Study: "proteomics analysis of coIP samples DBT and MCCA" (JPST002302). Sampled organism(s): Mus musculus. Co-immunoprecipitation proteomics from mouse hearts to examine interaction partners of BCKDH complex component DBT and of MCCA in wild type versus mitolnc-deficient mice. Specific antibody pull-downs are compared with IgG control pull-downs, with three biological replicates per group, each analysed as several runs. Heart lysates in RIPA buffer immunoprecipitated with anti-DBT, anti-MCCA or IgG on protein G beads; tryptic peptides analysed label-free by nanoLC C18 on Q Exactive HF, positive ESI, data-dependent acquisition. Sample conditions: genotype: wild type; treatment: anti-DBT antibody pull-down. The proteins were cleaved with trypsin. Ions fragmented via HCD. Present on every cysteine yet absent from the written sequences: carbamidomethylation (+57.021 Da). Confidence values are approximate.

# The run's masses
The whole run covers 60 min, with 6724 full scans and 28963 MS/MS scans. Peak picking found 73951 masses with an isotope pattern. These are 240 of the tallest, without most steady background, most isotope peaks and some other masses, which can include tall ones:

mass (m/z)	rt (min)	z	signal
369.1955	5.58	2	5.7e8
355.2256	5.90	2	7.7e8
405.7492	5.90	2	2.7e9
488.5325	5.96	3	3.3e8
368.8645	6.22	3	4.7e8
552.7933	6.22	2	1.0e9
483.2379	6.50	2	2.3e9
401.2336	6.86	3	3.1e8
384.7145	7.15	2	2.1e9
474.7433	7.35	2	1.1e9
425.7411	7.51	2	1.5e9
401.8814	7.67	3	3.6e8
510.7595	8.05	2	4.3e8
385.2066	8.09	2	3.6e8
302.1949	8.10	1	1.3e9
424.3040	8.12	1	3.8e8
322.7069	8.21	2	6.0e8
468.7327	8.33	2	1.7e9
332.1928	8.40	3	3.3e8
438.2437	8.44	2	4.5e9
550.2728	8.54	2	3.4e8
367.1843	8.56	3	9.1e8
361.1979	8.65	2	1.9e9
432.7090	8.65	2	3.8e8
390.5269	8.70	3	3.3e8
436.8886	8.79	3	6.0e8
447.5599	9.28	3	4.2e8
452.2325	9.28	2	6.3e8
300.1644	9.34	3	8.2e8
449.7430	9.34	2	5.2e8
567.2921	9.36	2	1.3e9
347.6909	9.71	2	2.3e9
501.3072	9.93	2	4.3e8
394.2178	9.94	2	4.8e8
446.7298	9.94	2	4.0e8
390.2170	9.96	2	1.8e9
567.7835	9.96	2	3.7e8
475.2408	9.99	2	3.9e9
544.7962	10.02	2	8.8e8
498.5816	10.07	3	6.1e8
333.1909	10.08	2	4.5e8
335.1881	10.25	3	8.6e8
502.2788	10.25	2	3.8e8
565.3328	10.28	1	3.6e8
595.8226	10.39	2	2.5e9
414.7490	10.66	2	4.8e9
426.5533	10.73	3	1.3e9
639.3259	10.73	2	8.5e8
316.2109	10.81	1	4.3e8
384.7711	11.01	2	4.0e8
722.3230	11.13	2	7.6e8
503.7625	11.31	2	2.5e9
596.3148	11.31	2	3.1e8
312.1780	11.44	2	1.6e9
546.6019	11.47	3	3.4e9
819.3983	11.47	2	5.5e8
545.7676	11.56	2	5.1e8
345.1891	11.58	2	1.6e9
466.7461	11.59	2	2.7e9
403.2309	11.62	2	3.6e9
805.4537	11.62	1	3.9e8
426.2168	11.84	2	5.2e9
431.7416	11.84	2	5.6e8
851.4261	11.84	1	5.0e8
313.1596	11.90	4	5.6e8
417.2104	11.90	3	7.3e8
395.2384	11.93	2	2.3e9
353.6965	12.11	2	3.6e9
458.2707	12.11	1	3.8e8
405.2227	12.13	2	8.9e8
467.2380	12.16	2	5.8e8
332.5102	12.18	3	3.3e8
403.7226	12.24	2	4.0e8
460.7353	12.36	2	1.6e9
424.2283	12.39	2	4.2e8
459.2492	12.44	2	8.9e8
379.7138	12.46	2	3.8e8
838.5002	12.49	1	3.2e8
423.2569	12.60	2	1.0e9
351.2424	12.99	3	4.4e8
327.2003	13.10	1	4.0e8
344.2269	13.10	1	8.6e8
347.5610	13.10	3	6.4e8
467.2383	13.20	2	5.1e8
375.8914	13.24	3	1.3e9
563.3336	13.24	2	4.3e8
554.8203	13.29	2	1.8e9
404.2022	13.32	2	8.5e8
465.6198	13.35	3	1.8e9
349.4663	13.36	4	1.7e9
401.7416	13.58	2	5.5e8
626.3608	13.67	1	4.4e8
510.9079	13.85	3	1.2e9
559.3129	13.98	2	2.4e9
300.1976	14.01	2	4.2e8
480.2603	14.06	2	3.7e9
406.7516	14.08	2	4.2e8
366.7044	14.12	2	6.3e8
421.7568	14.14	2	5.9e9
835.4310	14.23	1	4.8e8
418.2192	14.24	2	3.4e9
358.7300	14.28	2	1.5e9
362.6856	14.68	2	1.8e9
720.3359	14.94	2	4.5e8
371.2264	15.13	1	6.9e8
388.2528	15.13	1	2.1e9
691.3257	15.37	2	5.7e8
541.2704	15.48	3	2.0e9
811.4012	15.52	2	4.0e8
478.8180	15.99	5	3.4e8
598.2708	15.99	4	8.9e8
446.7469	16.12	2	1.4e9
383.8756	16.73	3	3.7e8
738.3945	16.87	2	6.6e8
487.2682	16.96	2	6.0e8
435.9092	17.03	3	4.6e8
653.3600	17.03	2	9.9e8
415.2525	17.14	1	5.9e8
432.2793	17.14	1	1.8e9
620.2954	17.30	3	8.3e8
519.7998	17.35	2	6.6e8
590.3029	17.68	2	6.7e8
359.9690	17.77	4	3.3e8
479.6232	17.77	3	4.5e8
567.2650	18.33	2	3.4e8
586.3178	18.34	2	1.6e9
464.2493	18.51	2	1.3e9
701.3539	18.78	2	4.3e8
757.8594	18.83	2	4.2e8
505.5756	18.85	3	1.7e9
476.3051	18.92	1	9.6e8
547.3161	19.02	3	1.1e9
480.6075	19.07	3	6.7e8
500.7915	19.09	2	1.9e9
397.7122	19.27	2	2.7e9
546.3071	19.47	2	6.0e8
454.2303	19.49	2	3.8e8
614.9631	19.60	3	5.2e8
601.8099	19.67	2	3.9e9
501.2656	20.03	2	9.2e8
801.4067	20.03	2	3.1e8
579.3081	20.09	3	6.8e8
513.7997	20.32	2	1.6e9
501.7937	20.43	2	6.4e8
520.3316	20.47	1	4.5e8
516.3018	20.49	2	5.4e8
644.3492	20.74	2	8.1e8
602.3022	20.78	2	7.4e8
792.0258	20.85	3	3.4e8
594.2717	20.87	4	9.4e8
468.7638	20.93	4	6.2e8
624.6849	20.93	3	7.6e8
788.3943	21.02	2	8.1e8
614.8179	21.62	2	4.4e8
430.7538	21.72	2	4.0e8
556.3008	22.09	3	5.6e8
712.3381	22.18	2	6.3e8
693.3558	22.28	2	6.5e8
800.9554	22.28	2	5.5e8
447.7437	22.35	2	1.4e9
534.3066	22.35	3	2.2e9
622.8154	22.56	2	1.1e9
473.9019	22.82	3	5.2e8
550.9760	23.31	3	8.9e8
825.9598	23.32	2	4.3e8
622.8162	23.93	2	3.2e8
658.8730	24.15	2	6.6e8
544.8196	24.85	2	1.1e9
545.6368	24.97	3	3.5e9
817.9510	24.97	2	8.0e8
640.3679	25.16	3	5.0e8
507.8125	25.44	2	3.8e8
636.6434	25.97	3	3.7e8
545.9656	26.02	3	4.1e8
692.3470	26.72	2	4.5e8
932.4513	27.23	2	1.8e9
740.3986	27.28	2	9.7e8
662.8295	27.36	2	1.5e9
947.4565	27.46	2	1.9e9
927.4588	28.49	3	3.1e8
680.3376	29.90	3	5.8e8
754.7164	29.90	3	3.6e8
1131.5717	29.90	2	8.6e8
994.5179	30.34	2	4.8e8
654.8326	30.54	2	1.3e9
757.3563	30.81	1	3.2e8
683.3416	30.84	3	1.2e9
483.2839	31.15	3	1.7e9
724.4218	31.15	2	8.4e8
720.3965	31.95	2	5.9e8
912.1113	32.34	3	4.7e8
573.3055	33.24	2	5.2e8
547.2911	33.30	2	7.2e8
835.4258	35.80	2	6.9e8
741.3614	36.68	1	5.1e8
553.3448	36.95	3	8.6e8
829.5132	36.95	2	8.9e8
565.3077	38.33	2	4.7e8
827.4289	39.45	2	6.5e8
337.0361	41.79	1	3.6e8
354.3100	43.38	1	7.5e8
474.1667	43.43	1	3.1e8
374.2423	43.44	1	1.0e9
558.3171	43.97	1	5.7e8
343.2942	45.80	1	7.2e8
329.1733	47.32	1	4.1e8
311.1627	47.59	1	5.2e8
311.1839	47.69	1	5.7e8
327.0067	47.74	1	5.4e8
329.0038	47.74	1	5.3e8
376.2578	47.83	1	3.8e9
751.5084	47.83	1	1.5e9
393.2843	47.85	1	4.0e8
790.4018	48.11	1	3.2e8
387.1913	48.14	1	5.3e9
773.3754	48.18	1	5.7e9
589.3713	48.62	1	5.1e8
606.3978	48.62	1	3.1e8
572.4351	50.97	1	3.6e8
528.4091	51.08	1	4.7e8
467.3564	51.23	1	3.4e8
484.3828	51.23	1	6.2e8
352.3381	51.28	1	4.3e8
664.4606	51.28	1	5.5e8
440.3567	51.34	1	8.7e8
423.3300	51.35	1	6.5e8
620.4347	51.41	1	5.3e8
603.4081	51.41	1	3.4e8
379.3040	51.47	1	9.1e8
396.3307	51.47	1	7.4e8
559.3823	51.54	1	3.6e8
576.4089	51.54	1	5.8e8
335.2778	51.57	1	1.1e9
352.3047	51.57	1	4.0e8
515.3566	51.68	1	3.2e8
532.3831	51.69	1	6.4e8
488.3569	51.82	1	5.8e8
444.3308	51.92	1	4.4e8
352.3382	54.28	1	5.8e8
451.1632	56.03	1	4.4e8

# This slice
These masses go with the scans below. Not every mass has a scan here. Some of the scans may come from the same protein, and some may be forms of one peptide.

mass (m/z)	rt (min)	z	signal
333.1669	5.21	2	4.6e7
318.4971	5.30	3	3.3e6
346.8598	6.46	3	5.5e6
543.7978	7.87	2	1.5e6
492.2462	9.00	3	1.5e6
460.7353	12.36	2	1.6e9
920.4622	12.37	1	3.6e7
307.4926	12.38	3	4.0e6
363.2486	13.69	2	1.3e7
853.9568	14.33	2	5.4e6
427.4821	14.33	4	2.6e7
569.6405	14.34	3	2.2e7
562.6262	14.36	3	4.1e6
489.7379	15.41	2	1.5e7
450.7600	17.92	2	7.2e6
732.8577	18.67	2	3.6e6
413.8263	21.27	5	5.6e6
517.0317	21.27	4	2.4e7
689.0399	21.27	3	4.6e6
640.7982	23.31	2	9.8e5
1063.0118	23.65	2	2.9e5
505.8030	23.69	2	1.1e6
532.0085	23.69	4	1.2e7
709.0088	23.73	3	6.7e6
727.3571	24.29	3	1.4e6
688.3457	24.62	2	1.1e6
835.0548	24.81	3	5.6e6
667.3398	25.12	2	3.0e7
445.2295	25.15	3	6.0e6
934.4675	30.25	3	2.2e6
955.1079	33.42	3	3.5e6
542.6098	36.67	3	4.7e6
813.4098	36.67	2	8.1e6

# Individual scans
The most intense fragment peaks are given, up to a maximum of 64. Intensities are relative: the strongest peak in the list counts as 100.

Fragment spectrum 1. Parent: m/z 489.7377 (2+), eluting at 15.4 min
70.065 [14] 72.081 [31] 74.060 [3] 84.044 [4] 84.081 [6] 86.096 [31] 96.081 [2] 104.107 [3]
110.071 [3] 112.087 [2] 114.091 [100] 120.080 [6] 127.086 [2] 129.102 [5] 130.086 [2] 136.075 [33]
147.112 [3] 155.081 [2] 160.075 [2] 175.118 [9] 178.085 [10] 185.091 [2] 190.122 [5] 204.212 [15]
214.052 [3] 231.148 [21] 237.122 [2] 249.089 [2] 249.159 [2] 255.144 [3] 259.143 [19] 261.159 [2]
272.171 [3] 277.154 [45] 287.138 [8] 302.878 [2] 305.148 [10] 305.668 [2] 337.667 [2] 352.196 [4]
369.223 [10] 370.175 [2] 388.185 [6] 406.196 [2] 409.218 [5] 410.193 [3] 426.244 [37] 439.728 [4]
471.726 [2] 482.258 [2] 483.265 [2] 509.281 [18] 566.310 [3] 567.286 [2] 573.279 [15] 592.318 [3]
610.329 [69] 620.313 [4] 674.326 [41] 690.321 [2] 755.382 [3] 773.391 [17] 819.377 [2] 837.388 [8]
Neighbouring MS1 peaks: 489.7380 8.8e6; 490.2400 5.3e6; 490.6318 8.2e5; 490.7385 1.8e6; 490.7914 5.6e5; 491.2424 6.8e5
What each peak is:
175.118: y1 +R
272.171: y2 +P
369.223: y3 +P
426.244: y4 +G
573.279: y5 +M(ox)
674.326: y6 +T
337.667: y6(2+)
837.388: y7 +Y
305.148: b2 +(ac)-VY
406.196: b3 +T
255.144: y2-NH3
352.196: y3-NH3
409.218: y4-NH3
509.281: y5-CH4SO
610.329: y6-CH4SO
305.668: y6-CH4SO(2+)
773.391: y7-CH4SO
819.377: y7-H2O
410.193: y7-H2O(2+)
287.138: b2-H2O
388.185: b3-H2O
114.091: a1
277.154: a2
127.086: internal GP-CO
155.081: internal GP
249.089: internal TM(ox)
70.065: imm(P)
72.081: imm(V)
74.060: imm(T)
112.087: imm(R-NH3)
136.075: imm(Y)
Ranking:
1. (ac)-VYTM(ox)GPPR, strong

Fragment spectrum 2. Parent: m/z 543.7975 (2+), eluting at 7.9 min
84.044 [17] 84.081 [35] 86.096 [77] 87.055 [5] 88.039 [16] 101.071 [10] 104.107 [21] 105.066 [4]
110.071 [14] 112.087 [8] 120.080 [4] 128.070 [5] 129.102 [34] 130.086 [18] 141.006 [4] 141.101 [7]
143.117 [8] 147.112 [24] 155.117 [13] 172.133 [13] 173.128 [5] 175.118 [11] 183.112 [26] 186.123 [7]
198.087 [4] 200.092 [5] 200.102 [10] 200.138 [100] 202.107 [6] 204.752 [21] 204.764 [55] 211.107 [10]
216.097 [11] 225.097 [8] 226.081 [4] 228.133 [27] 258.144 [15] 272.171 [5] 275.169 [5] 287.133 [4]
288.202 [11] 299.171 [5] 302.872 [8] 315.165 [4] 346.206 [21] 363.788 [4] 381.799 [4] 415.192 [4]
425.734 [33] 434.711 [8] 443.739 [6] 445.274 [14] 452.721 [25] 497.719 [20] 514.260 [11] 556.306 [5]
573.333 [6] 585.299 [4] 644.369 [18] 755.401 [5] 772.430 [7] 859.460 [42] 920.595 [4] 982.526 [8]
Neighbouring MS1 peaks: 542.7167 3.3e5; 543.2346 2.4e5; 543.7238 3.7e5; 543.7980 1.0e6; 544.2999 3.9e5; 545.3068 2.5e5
What each peak is:
147.112: y1 +K
275.169: y2 +Q
346.206: y3 +A
445.274: y4 +V
573.333: y5 +Q
644.369: y6 +A
772.430: y7 +Q
859.460: y8 +S
228.133: b2 +NL
315.165: b3 +S
514.260: b5 +QA
129.102: y1-H2O
130.086: y1-NH3
258.144: y2-NH3
556.306: y5-NH3
755.401: y7-NH3
211.107: b2-NH3
87.055: a1
200.138: a2
198.087: internal SQ-H2O
200.102: internal QA
216.097: internal SQ
287.133: internal SQA
299.171: internal AQV
415.192: internal SQAQ
84.044: imm(Q-NH3)
84.081: imm(K-NH3)
86.096: imm(L/I)
101.071: imm(Q)
Ranking:
1. NLSQAQVAQK, very strong

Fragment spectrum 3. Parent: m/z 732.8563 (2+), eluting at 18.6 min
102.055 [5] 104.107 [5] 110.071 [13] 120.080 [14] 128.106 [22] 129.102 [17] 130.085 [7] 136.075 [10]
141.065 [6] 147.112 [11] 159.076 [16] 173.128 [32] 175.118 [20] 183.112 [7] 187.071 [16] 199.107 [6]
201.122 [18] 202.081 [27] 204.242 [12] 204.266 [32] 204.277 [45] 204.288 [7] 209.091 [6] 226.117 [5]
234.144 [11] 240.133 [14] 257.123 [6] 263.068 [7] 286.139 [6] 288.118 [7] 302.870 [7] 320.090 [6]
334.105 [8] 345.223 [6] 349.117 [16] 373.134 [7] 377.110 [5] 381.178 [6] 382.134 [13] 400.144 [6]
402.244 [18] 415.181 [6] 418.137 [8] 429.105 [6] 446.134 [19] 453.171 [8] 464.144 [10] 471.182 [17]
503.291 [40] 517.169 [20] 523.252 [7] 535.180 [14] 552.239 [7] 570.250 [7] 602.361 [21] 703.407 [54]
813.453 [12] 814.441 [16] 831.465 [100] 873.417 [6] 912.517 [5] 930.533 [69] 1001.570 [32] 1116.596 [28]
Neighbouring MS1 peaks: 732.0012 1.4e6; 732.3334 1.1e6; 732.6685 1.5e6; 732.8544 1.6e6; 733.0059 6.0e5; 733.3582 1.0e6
What each peak is:
175.118: y1 +R
345.223: y3 +GL
402.244: y4 +G
503.291: y5 +T
602.361: y6 +V
703.407: y7 +T
831.465: y8 +Q
930.533: y9 +V
1001.570: y10 +A
1116.596: y11 +D
202.081: b3 +SGG
349.117: b4 +M(ox)
464.144: b5 +D
535.180: b6 +A
813.453: y8-H2O
814.441: y8-NH3
912.517: y9-H2O
400.144: b5-CH4SO
446.134: b5-H2O
471.182: b6-CH4SO
517.169: b6-H2O
570.250: b7-CH4SO
141.065: internal TG-H2O
159.076: internal TG
173.128: internal TV-CO
183.112: internal TV-H2O
187.071: internal DA
201.122: internal TV
263.068: internal M(ox)D
286.139: internal DAV
320.090: internal GM(ox)D
334.105: internal M(ox)DA
377.110: internal GGM(ox)D
Ranking:
1. SGGM(ox)DAVQTVTGGLR, very strong

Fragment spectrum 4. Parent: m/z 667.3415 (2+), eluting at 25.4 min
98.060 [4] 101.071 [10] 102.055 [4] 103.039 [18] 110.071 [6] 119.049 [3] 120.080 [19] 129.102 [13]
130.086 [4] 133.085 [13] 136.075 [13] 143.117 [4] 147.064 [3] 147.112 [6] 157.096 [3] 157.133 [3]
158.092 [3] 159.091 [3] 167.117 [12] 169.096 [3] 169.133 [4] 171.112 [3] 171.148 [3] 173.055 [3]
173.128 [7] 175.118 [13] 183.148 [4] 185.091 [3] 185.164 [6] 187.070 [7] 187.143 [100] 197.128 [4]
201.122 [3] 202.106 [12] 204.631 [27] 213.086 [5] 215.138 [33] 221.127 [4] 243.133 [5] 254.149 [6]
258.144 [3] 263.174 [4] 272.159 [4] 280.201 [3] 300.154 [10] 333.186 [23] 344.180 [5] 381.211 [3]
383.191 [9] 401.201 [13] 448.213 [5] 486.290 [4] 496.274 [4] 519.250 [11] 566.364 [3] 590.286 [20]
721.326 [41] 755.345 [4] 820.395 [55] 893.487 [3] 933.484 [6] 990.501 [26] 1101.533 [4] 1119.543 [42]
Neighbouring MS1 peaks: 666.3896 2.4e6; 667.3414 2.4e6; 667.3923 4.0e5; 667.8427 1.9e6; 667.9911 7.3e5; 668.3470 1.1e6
What each peak is:
175.118: y1 +R
333.186: y3 +SA
448.213: y4 +D
519.250: y5 +A
590.286: y6 +A
721.326: y7 +M
820.395: y8 +V
933.484: y9 +I
990.501: y10 +G
1119.543: y11 +E
215.138: b2 +TI
344.180: b3 +E
401.201: b4 +G
158.092: y1-NH3
1101.533: y11-H2O
197.128: b2-H2O
383.191: b4-H2O
496.274: b5-H2O
187.143: a2
143.117: internal GI-CO
171.112: internal GI
187.070: internal EG
243.133: internal IE
300.154: internal IEG
102.055: imm(E)
Ranking:
1. TIEGIVMAADSAR, very strong

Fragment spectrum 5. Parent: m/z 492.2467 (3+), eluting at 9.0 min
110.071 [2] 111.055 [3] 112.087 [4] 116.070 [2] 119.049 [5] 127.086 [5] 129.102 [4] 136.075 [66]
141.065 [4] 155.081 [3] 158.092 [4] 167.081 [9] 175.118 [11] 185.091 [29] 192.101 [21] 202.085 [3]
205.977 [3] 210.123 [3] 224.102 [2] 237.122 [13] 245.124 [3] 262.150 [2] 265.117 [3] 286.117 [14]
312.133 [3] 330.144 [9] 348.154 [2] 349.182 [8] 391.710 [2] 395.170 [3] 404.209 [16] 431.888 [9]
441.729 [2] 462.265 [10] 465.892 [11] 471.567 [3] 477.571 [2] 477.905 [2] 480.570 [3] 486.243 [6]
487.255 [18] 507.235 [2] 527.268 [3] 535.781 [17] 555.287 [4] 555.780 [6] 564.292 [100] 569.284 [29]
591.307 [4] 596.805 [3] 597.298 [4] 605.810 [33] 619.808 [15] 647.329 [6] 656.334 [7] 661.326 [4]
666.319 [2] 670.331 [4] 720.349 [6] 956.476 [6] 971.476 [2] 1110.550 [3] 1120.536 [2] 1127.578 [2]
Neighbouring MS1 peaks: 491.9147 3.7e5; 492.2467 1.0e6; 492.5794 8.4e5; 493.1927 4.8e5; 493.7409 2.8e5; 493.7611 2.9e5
What each peak is: no ion series assigned
Ranking: unknown

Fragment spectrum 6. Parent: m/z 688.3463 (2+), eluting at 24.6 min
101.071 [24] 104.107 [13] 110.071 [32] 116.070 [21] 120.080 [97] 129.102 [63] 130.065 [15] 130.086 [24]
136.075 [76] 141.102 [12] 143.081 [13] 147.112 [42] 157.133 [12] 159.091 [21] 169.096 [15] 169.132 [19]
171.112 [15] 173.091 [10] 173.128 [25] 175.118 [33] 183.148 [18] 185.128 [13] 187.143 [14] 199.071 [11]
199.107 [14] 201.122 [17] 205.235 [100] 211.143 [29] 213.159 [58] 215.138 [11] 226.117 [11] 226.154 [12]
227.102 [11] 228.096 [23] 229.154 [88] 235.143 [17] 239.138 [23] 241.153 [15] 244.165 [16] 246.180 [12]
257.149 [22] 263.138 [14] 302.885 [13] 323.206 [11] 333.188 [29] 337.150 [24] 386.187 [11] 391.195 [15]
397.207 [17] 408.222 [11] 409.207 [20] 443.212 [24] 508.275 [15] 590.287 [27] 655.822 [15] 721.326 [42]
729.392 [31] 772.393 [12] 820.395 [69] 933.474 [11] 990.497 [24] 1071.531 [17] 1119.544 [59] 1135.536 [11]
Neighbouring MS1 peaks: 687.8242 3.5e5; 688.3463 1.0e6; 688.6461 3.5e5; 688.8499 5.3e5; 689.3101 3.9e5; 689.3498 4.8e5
Compared with scan 4, the neutral mass is about 42.01 Da heavier. Recurring here: that scan's y1, y3, y6, y7, y8, y9, y10 and y11. Shifted by that mass: that scan's b2 to 257.149, b3 to 386.187, b4 to 443.212.
What each peak is:
175.118: y1 +R
333.188: y3 +SA
590.287: y6 +AAD
721.326: y7 +M
820.395: y8 +V
933.474: y9 +I
990.497: y10 +G
1119.544: y11 +E
257.149: b2 +(ac)-TI
386.187: b3 +E
443.212: b4 +G
239.138: b2-H2O
116.070: a1
229.154: a2
Ranking:
1. (ac)-TIEGIVMAADSAR, moderate

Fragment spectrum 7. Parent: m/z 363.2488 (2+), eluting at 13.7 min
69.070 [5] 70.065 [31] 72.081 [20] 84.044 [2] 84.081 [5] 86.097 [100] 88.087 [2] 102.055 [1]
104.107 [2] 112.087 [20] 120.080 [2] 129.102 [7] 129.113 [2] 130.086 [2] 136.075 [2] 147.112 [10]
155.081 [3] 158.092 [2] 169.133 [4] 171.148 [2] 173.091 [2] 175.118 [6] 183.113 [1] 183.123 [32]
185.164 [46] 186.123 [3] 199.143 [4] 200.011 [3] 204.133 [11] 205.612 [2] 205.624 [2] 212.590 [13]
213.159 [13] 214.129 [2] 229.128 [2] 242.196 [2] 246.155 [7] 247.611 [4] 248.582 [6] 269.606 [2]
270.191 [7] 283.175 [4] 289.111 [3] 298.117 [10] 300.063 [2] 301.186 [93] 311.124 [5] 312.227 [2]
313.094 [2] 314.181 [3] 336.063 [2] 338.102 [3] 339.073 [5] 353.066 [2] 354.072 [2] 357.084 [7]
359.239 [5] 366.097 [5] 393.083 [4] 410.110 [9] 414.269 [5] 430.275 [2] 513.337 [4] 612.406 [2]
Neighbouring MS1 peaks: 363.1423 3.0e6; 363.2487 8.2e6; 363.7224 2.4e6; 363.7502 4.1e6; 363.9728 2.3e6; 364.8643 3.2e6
What each peak is:
147.112: y1 +K
204.133: y2 +G
301.186: y3 +P
414.269: y4 +I
513.337: y5 +V
612.406: y6 +V
213.159: b2 +IV
312.227: b3 +V
129.102: y1-H2O
130.086: y1-NH3
186.123: y2-H2O
283.175: y3-H2O
185.164: a2
155.081: internal PG
171.148: internal VV-CO
199.143: internal VV
70.065: imm(P)
72.081: imm(V)
84.081: imm(K-NH3)
86.097: imm(L/I)
Ranking:
1. IVVIPGK, very strong

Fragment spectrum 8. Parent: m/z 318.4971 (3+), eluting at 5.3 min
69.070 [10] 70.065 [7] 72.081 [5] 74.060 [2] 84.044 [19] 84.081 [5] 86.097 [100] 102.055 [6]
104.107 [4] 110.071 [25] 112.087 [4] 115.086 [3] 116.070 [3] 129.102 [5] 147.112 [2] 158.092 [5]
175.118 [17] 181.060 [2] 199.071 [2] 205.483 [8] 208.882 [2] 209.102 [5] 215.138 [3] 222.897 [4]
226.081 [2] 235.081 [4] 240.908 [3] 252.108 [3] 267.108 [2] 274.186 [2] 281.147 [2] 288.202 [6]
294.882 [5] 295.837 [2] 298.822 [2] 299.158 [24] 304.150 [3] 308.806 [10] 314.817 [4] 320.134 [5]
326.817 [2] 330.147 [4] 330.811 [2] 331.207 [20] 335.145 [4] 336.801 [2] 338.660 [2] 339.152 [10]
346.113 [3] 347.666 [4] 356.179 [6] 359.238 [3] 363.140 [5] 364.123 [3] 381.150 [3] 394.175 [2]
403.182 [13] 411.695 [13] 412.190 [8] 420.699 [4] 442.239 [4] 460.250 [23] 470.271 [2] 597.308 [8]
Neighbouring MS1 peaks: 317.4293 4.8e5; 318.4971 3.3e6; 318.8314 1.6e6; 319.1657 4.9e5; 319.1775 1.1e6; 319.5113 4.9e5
What each peak is:
175.118: y1 +R
274.186: y2 +V
331.207: y3 +G
460.250: y4 +E
597.308: y5 +H
299.158: y5(2+)
356.179: y6(2+) +N
420.699: y7(2+) +E
158.092: y1-NH3
442.239: y4-H2O
347.666: y6-NH3(2+)
411.695: y7-H2O(2+)
412.190: y7-NH3(2+)
215.138: a2
252.108: internal NH
267.108: internal HE
363.140: internal ENH-H2O
381.150: internal ENH
72.081: imm(V)
84.044: imm(E-H2O)
86.097: imm(L/I)
102.055: imm(E)
110.071: imm(H)
112.087: imm(R-NH3)
Ranking:
1. IENHEGVR, very strong

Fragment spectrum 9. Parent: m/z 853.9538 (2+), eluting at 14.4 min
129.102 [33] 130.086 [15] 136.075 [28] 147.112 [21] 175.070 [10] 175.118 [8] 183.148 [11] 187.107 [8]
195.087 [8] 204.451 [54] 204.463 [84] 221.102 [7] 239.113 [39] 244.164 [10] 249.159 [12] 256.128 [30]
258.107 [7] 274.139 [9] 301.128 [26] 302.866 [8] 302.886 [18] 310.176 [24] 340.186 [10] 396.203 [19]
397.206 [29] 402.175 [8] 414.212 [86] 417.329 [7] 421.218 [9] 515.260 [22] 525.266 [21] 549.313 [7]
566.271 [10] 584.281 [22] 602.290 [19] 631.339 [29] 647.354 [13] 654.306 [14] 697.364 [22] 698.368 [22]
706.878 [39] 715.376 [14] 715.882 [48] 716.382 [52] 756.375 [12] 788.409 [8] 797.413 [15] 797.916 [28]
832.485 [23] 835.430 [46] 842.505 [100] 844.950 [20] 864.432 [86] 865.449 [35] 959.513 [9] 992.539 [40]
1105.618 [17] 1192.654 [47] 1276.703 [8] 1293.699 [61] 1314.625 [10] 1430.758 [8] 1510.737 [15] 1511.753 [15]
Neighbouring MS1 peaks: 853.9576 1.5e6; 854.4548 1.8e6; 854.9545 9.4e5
What each peak is:
147.112: y1 +K
310.176: y2 +Y
397.206: y3 +S
525.266: y4 +Q
654.306: y5 +E
992.539: y8 +KPL
1105.618: y9 +I
1192.654: y10 +S
1293.699: y11 +T
647.354: y11(2+)
1430.758: y12 +H
715.882: y12(2+)
797.413: y13(2+) +Y
414.212: b3 +IYH
515.260: b4 +T
602.290: b5 +S
715.376: b6 +I
129.102: y1-H2O
130.086: y1-NH3
706.878: y12-H2O(2+)
788.409: y13-H2O(2+)
396.203: b3-H2O
584.281: b5-H2O
697.364: b6-H2O
249.159: a2
844.950: precursor-H2O(2+)
221.102: internal HT-H2O
239.113: internal HT
258.107: internal EQ
301.128: internal YH
340.186: internal PLE
402.175: internal YHT
136.075: imm(Y)
716.382: y12(2+) M+1
797.916: y13(2+) M+1
Ranking:
1. IYHTSIKPLEQSYK, very strong

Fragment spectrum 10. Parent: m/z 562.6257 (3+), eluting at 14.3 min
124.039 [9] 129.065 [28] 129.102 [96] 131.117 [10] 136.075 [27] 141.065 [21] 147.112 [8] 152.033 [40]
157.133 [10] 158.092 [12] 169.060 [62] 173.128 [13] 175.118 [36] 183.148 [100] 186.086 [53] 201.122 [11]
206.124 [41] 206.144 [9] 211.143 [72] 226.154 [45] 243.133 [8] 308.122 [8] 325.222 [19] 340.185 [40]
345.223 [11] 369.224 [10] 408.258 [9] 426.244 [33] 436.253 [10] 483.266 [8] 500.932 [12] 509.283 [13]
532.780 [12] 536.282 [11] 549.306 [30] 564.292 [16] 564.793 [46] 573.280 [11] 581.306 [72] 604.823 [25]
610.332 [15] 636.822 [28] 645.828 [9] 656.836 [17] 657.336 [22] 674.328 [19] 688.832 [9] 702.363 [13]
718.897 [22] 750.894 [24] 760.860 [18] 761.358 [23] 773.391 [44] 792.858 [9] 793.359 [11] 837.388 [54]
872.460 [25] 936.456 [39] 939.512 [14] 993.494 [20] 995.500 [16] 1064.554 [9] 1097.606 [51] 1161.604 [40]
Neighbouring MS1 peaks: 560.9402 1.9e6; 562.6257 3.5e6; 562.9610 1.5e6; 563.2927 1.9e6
Against scan 1, the neutral mass is about 707.39 Da heavier. Shared peaks include that scan's y1, y3, y4, y5, y6 and y7.
What each peak is:
175.118: y1 +R
369.224: y3 +PP
426.244: y4 +G
573.280: y5 +M(ox)
674.328: y6 +T
837.388: y7 +Y
936.456: y8 +V
1064.554: y9 +K
532.780: y9(2+)
1161.604: y10 +P
581.306: y10(2+)
645.828: y11(2+) +E
702.363: y12(2+) +L
750.894: y13(2+) +P
500.932: y13(3+)
186.086: b2 +GQ
509.283: y5-CH4SO
610.332: y6-CH4SO
773.391: y7-CH4SO
872.460: y8-CH4SO
1097.606: y10-CH4SO
549.306: y10-CH4SO(2+)
636.822: y11-H2O(2+)
718.897: y13-CH4SO(2+)
169.060: b2-NH3
158.092: a2
325.222: internal PKV
340.185: internal PLE
136.075: imm(Y)
Ranking:
1. GQPLEPKVYTM(ox)GPPR, very strong

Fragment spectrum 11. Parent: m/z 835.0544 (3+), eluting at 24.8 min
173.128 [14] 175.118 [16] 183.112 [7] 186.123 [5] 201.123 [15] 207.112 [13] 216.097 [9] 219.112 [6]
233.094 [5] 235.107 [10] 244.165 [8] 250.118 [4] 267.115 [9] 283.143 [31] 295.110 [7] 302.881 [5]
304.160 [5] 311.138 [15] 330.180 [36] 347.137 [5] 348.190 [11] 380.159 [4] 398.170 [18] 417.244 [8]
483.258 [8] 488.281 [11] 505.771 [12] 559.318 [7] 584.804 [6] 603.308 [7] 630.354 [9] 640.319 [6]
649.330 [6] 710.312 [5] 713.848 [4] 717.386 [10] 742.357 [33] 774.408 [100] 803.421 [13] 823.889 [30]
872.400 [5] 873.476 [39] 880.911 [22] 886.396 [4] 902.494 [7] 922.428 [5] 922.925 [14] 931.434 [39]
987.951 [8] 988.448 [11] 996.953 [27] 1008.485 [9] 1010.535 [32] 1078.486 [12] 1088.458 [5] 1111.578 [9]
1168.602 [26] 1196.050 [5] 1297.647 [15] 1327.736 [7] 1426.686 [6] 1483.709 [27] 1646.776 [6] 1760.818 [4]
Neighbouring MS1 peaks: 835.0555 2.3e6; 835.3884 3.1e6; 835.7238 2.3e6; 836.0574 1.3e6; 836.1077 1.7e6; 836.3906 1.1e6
What each peak is:
175.118: y1 +R
304.160: y2 +E
417.244: y3 +L
488.281: y4 +A
559.318: y5 +A
630.354: y6 +A
717.386: y7 +S
774.408: y8 +G
873.476: y9 +V
1010.535: y10 +H
505.771: y10(2+)
1111.578: y11 +T
1168.602: y12 +G
584.804: y12(2+)
1297.647: y13 +E
649.330: y13(2+)
1426.686: y14 +E
713.848: y14(2+)
1483.709: y15 +G
742.357: y15(2+)
1646.776: y16 +Y
823.889: y16(2+)
1760.818: y17 +N
880.911: y17(2+)
931.434: y18(2+) +T
996.953: y19(2+) +M
1078.486: y20(2+) +Y
201.123: b2 +IS
348.190: b3 +F
640.319: y13-H2O(2+)
872.400: y17-NH3(2+)
922.428: y18-H2O(2+)
922.925: y18-NH3(2+)
987.951: y19-H2O(2+)
988.448: y19-NH3(2+)
183.112: b2-H2O
330.180: b3-H2O
173.128: a2
207.112: internal SF-CO
216.097: internal TN
233.094: internal MT
235.107: internal SF
267.115: internal YM-CO
283.143: internal FY-CO
295.110: internal YM
311.138: internal FY
347.137: internal MTN
380.159: internal SFY-H2O
398.170: internal SFY
Ranking:
1. ISFYMTNYGEEGTHVGSAAALER, very strong

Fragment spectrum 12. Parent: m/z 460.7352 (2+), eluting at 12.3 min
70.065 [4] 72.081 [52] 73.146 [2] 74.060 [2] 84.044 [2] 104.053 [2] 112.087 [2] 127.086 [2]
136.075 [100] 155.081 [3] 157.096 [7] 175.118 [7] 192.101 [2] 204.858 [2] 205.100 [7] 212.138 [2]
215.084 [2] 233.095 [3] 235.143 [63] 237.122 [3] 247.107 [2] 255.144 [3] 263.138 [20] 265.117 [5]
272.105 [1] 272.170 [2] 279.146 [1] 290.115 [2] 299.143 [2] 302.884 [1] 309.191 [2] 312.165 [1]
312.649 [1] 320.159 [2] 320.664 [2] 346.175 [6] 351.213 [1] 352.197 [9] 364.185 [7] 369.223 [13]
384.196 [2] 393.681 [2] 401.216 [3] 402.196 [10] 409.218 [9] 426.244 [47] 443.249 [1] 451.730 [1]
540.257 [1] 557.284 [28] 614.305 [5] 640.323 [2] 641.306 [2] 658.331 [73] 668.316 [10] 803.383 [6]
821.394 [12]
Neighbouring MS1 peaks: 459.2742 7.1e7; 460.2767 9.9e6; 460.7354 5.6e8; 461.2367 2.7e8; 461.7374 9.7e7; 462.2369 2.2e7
Compared with scan 1, this peptide measures about 58.00 Da lighter. Shared peaks include that scan's y1, y2, y3 and y4.
What each peak is:
175.118: y1 +R
272.170: y2 +P
369.223: y3 +P
426.244: y4 +G
557.284: y5 +M
279.146: y5(2+)
658.331: y6 +T
821.394: y7 +Y
263.138: b2 +VY
364.185: b3 +T
255.144: y2-NH3
351.213: y3-H2O
352.197: y3-NH3
409.218: y4-NH3
540.257: y5-NH3
640.323: y6-H2O
641.306: y6-NH3
320.664: y6-H2O(2+)
803.383: y7-H2O
402.196: y7-H2O(2+)
346.175: b3-H2O
235.143: a2
451.730: precursor-H2O(2+)
127.086: internal GP-CO
155.081: internal GP
205.100: internal TM-CO
215.084: internal TM-H2O
233.095: internal TM
237.122: internal YT-CO
247.107: internal YT-H2O
265.117: internal YT
272.105: internal TMG-H2O
290.115: internal TMG
70.065: imm(P)
72.081: imm(V)
74.060: imm(T)
104.053: imm(M)
112.087: imm(R-NH3)
136.075: imm(Y)
Ranking:
1. VYTMGPPR, very strong

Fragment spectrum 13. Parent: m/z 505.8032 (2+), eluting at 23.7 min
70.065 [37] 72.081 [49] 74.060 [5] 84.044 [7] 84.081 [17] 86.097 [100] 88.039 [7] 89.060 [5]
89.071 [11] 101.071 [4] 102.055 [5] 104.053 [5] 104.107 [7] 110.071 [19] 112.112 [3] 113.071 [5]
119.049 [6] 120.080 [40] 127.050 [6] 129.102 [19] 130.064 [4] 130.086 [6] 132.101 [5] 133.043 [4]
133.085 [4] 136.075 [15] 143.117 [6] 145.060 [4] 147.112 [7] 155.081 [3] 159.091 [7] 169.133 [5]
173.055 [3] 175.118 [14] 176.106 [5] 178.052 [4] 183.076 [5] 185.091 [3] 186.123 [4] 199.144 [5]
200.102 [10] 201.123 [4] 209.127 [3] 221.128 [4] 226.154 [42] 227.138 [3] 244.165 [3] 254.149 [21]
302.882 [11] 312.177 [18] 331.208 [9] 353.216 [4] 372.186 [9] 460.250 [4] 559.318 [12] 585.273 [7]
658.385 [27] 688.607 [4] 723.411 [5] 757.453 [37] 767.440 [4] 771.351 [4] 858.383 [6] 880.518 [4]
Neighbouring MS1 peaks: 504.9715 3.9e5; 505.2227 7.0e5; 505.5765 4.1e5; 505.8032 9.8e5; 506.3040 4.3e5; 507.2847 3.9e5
What each peak is:
175.118: y1 +R
331.208: y3 +GV
460.250: y4 +E
559.318: y5 +V
658.385: y6 +V
757.453: y7 +V
254.149: b2 +(+26)-NI
353.216: b3 +V
113.071: a1
226.154: a2
199.144: internal VV
72.081: imm(V)
84.044: imm(E-H2O)
86.097: imm(L/I)
102.055: imm(E)
Ranking:
1. (+26)-NIVVVEGVR, strong

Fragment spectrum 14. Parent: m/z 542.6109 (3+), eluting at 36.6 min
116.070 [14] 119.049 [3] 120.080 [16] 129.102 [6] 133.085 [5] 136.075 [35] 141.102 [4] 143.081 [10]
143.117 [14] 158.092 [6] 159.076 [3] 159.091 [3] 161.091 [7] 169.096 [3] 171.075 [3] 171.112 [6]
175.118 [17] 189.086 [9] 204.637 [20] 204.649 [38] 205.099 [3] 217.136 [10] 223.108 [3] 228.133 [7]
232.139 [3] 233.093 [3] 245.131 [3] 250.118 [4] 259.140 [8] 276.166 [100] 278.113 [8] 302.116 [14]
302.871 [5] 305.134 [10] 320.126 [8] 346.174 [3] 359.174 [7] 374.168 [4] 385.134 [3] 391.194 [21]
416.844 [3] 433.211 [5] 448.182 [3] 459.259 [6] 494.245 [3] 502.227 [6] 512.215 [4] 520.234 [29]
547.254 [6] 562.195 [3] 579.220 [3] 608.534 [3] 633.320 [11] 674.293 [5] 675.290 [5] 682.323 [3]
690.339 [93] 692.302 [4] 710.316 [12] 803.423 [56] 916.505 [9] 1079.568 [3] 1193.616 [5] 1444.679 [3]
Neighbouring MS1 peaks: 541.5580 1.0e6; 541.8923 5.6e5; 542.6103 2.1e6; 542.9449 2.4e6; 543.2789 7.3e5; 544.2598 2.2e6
What each peak is:
175.118: y1 +R
276.166: y2 +T
391.194: y3 +D
520.234: y4 +E
633.320: y5 +L
690.339: y6 +G
803.423: y7 +L
916.505: y8 +L
1079.568: y9 +Y
1193.616: y10 +N
189.086: b2 +ST
320.126: b3 +M
433.211: b4 +I
547.254: b5 +N
710.316: b6 +Y
158.092: y1-NH3
259.140: y2-NH3
374.168: y3-NH3
502.227: y4-H2O
171.075: b2-H2O
302.116: b3-H2O
692.302: b6-H2O
161.091: a2
682.323: a6
143.117: internal LG-CO
171.112: internal LG
205.099: internal TM-CO
217.136: internal MI-CO
228.133: internal IN
233.093: internal TM
245.131: internal MI
250.118: internal NY-CO
278.113: internal NY
359.174: internal MIN
136.075: imm(Y)
Ranking:
1. STMINYLLGLEDTR, very strong

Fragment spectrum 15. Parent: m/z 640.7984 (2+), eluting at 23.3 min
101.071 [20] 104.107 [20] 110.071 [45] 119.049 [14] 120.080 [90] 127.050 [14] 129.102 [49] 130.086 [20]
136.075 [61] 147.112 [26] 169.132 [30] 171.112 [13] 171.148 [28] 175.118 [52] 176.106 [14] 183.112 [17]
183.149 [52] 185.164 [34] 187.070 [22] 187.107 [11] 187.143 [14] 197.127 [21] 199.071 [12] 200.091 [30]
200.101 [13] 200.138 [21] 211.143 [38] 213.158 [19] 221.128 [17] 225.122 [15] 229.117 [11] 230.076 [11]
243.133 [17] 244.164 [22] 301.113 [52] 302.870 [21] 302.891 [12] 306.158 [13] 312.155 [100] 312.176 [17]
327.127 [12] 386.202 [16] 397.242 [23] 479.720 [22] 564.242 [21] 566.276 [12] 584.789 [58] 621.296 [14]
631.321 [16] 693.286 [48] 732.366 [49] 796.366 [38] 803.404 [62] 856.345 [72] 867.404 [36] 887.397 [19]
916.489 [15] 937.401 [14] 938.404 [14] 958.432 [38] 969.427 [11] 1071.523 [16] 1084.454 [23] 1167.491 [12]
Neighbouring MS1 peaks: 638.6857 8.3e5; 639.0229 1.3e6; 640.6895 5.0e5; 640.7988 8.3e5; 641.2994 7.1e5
What each peak is:
175.118: y1 +R
306.158: y2 +M
566.276: y4 +M(ox)L
796.366: y6 +TQ(deam)
867.404: y7 +A
187.070: b2 +AD
301.113: b3 +N
631.321: y5-CH4SO
732.366: y6-CH4SO
803.404: y7-CH4SO
916.489: y8-CH4SO
Ranking:
1. ADNLATQ(deam)M(ox)LMR, moderate
2. ADNLATQ(deam)MLM(ox)R, very weak
Same sequence; the site is what is uncertain.

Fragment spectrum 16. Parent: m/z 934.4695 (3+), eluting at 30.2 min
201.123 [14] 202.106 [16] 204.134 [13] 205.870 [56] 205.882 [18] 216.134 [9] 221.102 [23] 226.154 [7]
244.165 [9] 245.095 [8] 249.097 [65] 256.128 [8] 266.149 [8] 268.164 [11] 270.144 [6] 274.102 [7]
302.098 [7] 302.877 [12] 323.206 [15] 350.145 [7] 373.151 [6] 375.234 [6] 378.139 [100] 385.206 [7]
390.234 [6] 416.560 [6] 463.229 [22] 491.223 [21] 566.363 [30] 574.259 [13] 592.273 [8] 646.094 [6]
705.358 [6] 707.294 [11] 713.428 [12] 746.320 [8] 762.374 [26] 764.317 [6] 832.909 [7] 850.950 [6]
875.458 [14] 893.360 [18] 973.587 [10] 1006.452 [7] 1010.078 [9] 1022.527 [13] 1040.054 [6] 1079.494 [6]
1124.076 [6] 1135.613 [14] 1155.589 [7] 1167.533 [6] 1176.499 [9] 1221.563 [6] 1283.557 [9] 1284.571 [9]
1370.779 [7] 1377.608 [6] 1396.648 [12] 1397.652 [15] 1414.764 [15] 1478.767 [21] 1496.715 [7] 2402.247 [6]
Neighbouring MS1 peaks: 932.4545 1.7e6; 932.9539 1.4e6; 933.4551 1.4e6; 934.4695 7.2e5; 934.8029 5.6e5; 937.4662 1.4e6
What each peak is:
204.134: y2 +GK
390.234: y4 +SV
705.358: y6 +PW(diox)
762.374: y7 +G
875.458: y8 +L
1022.527: y9 +F
1135.613: y10 +L
249.097: b2-NH3
378.139: b3-NH3
491.223: b4-NH3
592.273: b5-NH3
707.294: b6-NH3
764.317: b7-NH3
893.360: b8-NH3
1006.452: b9-NH3
268.164: internal LGP
274.102: internal TDG
302.098: internal DGE
373.151: internal GPW(diox)
Ranking:
1. QHEITDGEITSKPMVLFLGPW(diox)SVGK, weak

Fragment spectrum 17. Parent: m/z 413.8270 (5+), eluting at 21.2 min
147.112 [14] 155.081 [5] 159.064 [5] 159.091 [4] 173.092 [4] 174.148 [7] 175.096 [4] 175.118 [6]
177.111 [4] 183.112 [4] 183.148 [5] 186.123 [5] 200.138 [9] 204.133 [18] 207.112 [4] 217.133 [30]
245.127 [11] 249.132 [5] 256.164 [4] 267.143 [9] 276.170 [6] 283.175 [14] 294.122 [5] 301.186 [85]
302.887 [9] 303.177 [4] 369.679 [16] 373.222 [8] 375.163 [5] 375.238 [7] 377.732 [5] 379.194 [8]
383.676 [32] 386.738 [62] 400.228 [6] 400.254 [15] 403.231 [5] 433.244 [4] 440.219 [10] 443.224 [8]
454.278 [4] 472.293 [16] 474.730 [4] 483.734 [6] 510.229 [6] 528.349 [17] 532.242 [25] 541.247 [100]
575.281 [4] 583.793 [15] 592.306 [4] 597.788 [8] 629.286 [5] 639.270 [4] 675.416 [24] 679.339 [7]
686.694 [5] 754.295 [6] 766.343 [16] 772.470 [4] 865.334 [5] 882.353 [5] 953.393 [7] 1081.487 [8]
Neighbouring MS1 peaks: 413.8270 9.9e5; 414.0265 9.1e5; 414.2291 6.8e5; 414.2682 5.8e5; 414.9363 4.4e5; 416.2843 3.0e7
What each peak is:
147.112: y1 +K
204.133: y2 +G
301.186: y3 +P
400.254: y4 +V
528.349: y5 +K
675.416: y6 +F
772.470: y7 +P
386.738: y7(2+)
200.138: b2 +KA
443.224: b4 +QD
629.286: b6 +EG
766.343: b7 +H
383.676: b7(2+)
440.219: b8(2+) +L
483.734: b9(2+) +S
1081.487: b10 +D
541.247: b10(2+)
597.788: b11(2+) +I
186.123: y2-H2O
283.175: y3-H2O
256.164: y5-NH3(2+)
183.112: b2-NH3
375.163: b7-NH3(2+)
474.730: b9-H2O(2+)
532.242: b10-H2O(2+)
155.081: internal PG
217.133: internal PF-CO
245.127: internal PF
276.170: internal FK
373.222: internal PFK
375.238: internal FKV
472.293: internal VPFK
Ranking:
1. KAQDEGHLSDIVPFKVPGK, very strong

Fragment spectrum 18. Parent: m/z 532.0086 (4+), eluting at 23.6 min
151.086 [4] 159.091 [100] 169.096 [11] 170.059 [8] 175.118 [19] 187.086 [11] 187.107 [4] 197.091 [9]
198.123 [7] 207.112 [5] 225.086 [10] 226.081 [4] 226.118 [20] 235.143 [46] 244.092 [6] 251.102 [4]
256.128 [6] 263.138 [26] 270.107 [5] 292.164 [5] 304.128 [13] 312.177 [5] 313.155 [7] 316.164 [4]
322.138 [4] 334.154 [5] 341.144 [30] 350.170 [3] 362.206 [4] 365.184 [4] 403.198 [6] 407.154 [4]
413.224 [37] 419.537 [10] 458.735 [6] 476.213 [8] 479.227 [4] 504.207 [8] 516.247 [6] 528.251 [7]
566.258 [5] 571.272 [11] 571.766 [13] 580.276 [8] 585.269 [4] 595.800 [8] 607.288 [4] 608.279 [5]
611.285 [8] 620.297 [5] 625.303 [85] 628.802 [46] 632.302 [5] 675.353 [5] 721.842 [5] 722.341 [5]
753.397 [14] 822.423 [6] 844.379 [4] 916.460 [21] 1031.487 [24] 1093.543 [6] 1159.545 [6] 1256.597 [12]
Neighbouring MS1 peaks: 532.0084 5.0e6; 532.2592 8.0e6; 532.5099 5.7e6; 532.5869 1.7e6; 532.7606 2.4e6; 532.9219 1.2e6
What each peak is:
175.118: y1 +R
312.177: y2 +H
413.224: y3 +T
528.251: y4 +D
625.303: y5 +P
313.155: y5(2+)
753.397: y6 +K
916.460: y7 +Y
458.735: y7(2+)
1031.487: y8 +D
516.247: y8(2+)
1159.545: y9 +Q
580.276: y9(2+)
1256.597: y10 +P
628.802: y10(2+)
419.537: y10(3+)
721.842: y11(2+) +W
263.138: b2 +VY
362.206: b3 +V
607.288: y5-H2O
608.279: y5-NH3
571.272: y9-H2O(2+)
571.766: y9-NH3(2+)
235.143: a2
169.096: internal VS-H2O
187.107: internal VS
198.123: internal PQ-CO
226.118: internal PQ
244.092: internal QD
292.164: internal YK
304.128: internal SSF-H2O
322.138: internal SSF
334.154: internal FW
341.144: internal PQD
350.170: internal YVS
407.154: internal QDY
504.207: internal PQDY
632.302: internal PQDYK
159.091: imm(W)
722.341: y11(2+) M+1
Ranking:
1. VYVSSFWPQDYKPDTHR, very strong

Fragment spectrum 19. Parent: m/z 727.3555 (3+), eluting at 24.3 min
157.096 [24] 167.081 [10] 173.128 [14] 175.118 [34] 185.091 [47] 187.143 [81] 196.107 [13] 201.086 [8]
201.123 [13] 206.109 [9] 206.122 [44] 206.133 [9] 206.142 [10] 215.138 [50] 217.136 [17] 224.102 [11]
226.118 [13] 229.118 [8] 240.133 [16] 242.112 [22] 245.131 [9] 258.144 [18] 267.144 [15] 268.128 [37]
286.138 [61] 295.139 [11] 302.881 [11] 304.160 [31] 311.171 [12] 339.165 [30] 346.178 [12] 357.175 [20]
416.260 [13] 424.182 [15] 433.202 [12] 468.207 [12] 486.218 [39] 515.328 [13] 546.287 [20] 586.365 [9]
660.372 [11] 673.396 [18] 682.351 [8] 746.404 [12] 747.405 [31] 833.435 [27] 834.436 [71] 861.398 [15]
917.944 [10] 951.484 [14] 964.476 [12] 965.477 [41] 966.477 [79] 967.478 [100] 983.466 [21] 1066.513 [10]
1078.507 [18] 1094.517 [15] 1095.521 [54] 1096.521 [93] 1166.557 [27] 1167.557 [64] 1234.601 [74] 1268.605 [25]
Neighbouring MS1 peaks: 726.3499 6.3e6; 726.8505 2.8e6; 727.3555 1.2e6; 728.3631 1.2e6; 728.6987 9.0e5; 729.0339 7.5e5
What each peak is:
175.118: y1 +R
416.260: y3 +LQ
515.328: y4 +V
586.365: y5 +A
673.396: y6 +S
951.484: y8 +DY
1066.513: y9 +D
1234.601: y11 +PA
861.398: y15(2+)
917.944: y16(2+) +L
983.466: y17(2+) +M
215.138: b2 +TL
346.178: b3 +M
1096.521: b10-H2O
187.143: a2
240.133: internal SAV-H2O
258.144: internal SAV
Ranking:
1. TLMLN(deam)EDKPADDYSAVLQR, strong

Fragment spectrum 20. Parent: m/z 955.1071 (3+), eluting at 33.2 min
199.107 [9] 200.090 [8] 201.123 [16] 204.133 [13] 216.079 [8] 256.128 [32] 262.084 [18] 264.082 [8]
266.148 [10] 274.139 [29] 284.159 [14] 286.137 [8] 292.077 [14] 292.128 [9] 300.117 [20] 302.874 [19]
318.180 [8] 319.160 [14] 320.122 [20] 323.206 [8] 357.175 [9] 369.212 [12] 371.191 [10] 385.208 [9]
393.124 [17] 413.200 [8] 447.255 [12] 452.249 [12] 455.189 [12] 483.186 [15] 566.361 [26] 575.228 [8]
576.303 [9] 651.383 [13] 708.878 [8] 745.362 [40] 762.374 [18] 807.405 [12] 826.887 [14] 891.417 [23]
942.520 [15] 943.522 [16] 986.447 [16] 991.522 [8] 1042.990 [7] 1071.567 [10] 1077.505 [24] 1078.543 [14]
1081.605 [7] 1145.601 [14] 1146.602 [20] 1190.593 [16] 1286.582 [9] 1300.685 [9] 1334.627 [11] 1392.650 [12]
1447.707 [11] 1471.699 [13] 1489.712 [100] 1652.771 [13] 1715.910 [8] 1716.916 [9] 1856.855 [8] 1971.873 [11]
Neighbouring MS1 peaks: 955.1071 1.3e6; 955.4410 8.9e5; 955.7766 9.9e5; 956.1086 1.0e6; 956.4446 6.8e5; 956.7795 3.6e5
What each peak is:
204.133: y2 +GK
319.160: y3 +N(deam)
447.255: y4 +K
576.303: y5 +E
762.374: y6 +W
891.417: y7 +E
1077.505: y9 +SV
1190.593: y10 +I
1392.650: y12 +SD
1489.712: y13 +P
745.362: y13(2+)
1652.771: y14 +Y
826.887: y14(2+)
1856.855: y16 +GF
1971.873: y17 +N(deam)
986.447: y17(2+)
1042.990: y18(2+) +I
274.139: b3 +SVS
1471.699: y13-H2O
1286.582: y22-H2O(2+)
256.128: b3-H2O
369.212: b4-H2O
201.123: internal SL
262.084: internal TC
264.082: internal CM-CO
286.137: internal IN(deam)G
292.077: internal CM
300.117: internal PSD
320.122: internal N(deam)GF
393.124: internal TCM
413.200: internal PSDI
483.186: internal N(deam)GFY
Ranking:
1. SVSLTCMIN(deam)GFYPSDISVEWEKN(deam)GK, very strong

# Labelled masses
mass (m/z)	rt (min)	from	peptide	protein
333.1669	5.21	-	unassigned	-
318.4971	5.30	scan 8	IENHEGVR	Pkm
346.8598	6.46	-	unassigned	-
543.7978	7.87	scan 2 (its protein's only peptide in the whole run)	NLSQAQVAQK	Ears2 (rests on one peptide)
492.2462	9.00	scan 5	unassigned	-
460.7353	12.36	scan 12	VYTMGPPR	-
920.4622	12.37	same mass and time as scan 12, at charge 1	VYTMGPPR	-
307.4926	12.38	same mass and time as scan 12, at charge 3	VYTMGPPR	-
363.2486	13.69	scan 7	IVVIPGK	Carm1
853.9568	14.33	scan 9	IYHTSIKPLEQSYK	Srl
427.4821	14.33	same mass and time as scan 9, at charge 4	IYHTSIKPLEQSYK	Srl
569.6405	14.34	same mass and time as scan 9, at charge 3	IYHTSIKPLEQSYK	Srl
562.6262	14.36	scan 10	GQPLEPKVYTM(ox)GPPR	-
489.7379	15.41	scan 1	(ac)-VYTM(ox)GPPR	-
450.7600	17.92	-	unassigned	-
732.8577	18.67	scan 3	SGGM(ox)DAVQTVTGGLR	Ehd4
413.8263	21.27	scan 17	KAQDEGHLSDIVPFKVPGK	Hadhb
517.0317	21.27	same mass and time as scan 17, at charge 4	KAQDEGHLSDIVPFKVPGK	Hadhb
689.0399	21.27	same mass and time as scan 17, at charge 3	KAQDEGHLSDIVPFKVPGK	Hadhb
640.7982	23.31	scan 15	ADNLATQ(deam)M(ox)LMR (site uncertain)	Srl
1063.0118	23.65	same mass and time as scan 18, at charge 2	VYVSSFWPQDYKPDTHR	Srl
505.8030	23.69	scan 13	(+26)-NIVVVEGVR	Hadhb
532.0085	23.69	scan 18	VYVSSFWPQDYKPDTHR	Srl
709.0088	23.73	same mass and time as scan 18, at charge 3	VYVSSFWPQDYKPDTHR	Srl
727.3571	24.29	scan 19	TLMLN(deam)EDKPADDYSAVLQR	Srl
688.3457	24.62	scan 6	(ac)-TIEGIVMAADSAR (uncertain)	Srl, if the peptide is right
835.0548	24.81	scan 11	ISFYMTNYGEEGTHVGSAAALER	Bckdha
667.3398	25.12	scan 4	TIEGIVMAADSAR	Srl
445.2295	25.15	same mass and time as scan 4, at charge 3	TIEGIVMAADSAR	Srl
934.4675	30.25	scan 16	QHEITDGEITSKPMVLFLGPW(diox)SVGK (only a guess)	Srl, if the peptide is right
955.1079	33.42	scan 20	SVSLTCMIN(deam)GFYPSDISVEWEKN(deam)GK	-
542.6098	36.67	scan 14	STMINYLLGLEDTR	Srl
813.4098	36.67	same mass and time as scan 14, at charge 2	STMINYLLGLEDTR	Srl

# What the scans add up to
- Scans 4, 9, 14, 15, 18 and 19: 6 peptides of Sarcalumenin (Srl, Q7TQ48). These scans cover residues 40-58, 62-75, 106-119, 144-156, 256-266 and 287-303 of its 472 residues. Scans 6 and 16 may belong here too.
- Scans 13 and 17: 2 peptides of Trifunctional enzyme subunit beta, mitochondrial (Hadhb, Q99JY0). These scans cover residues 54-62 and 255-273 of its 475 residues.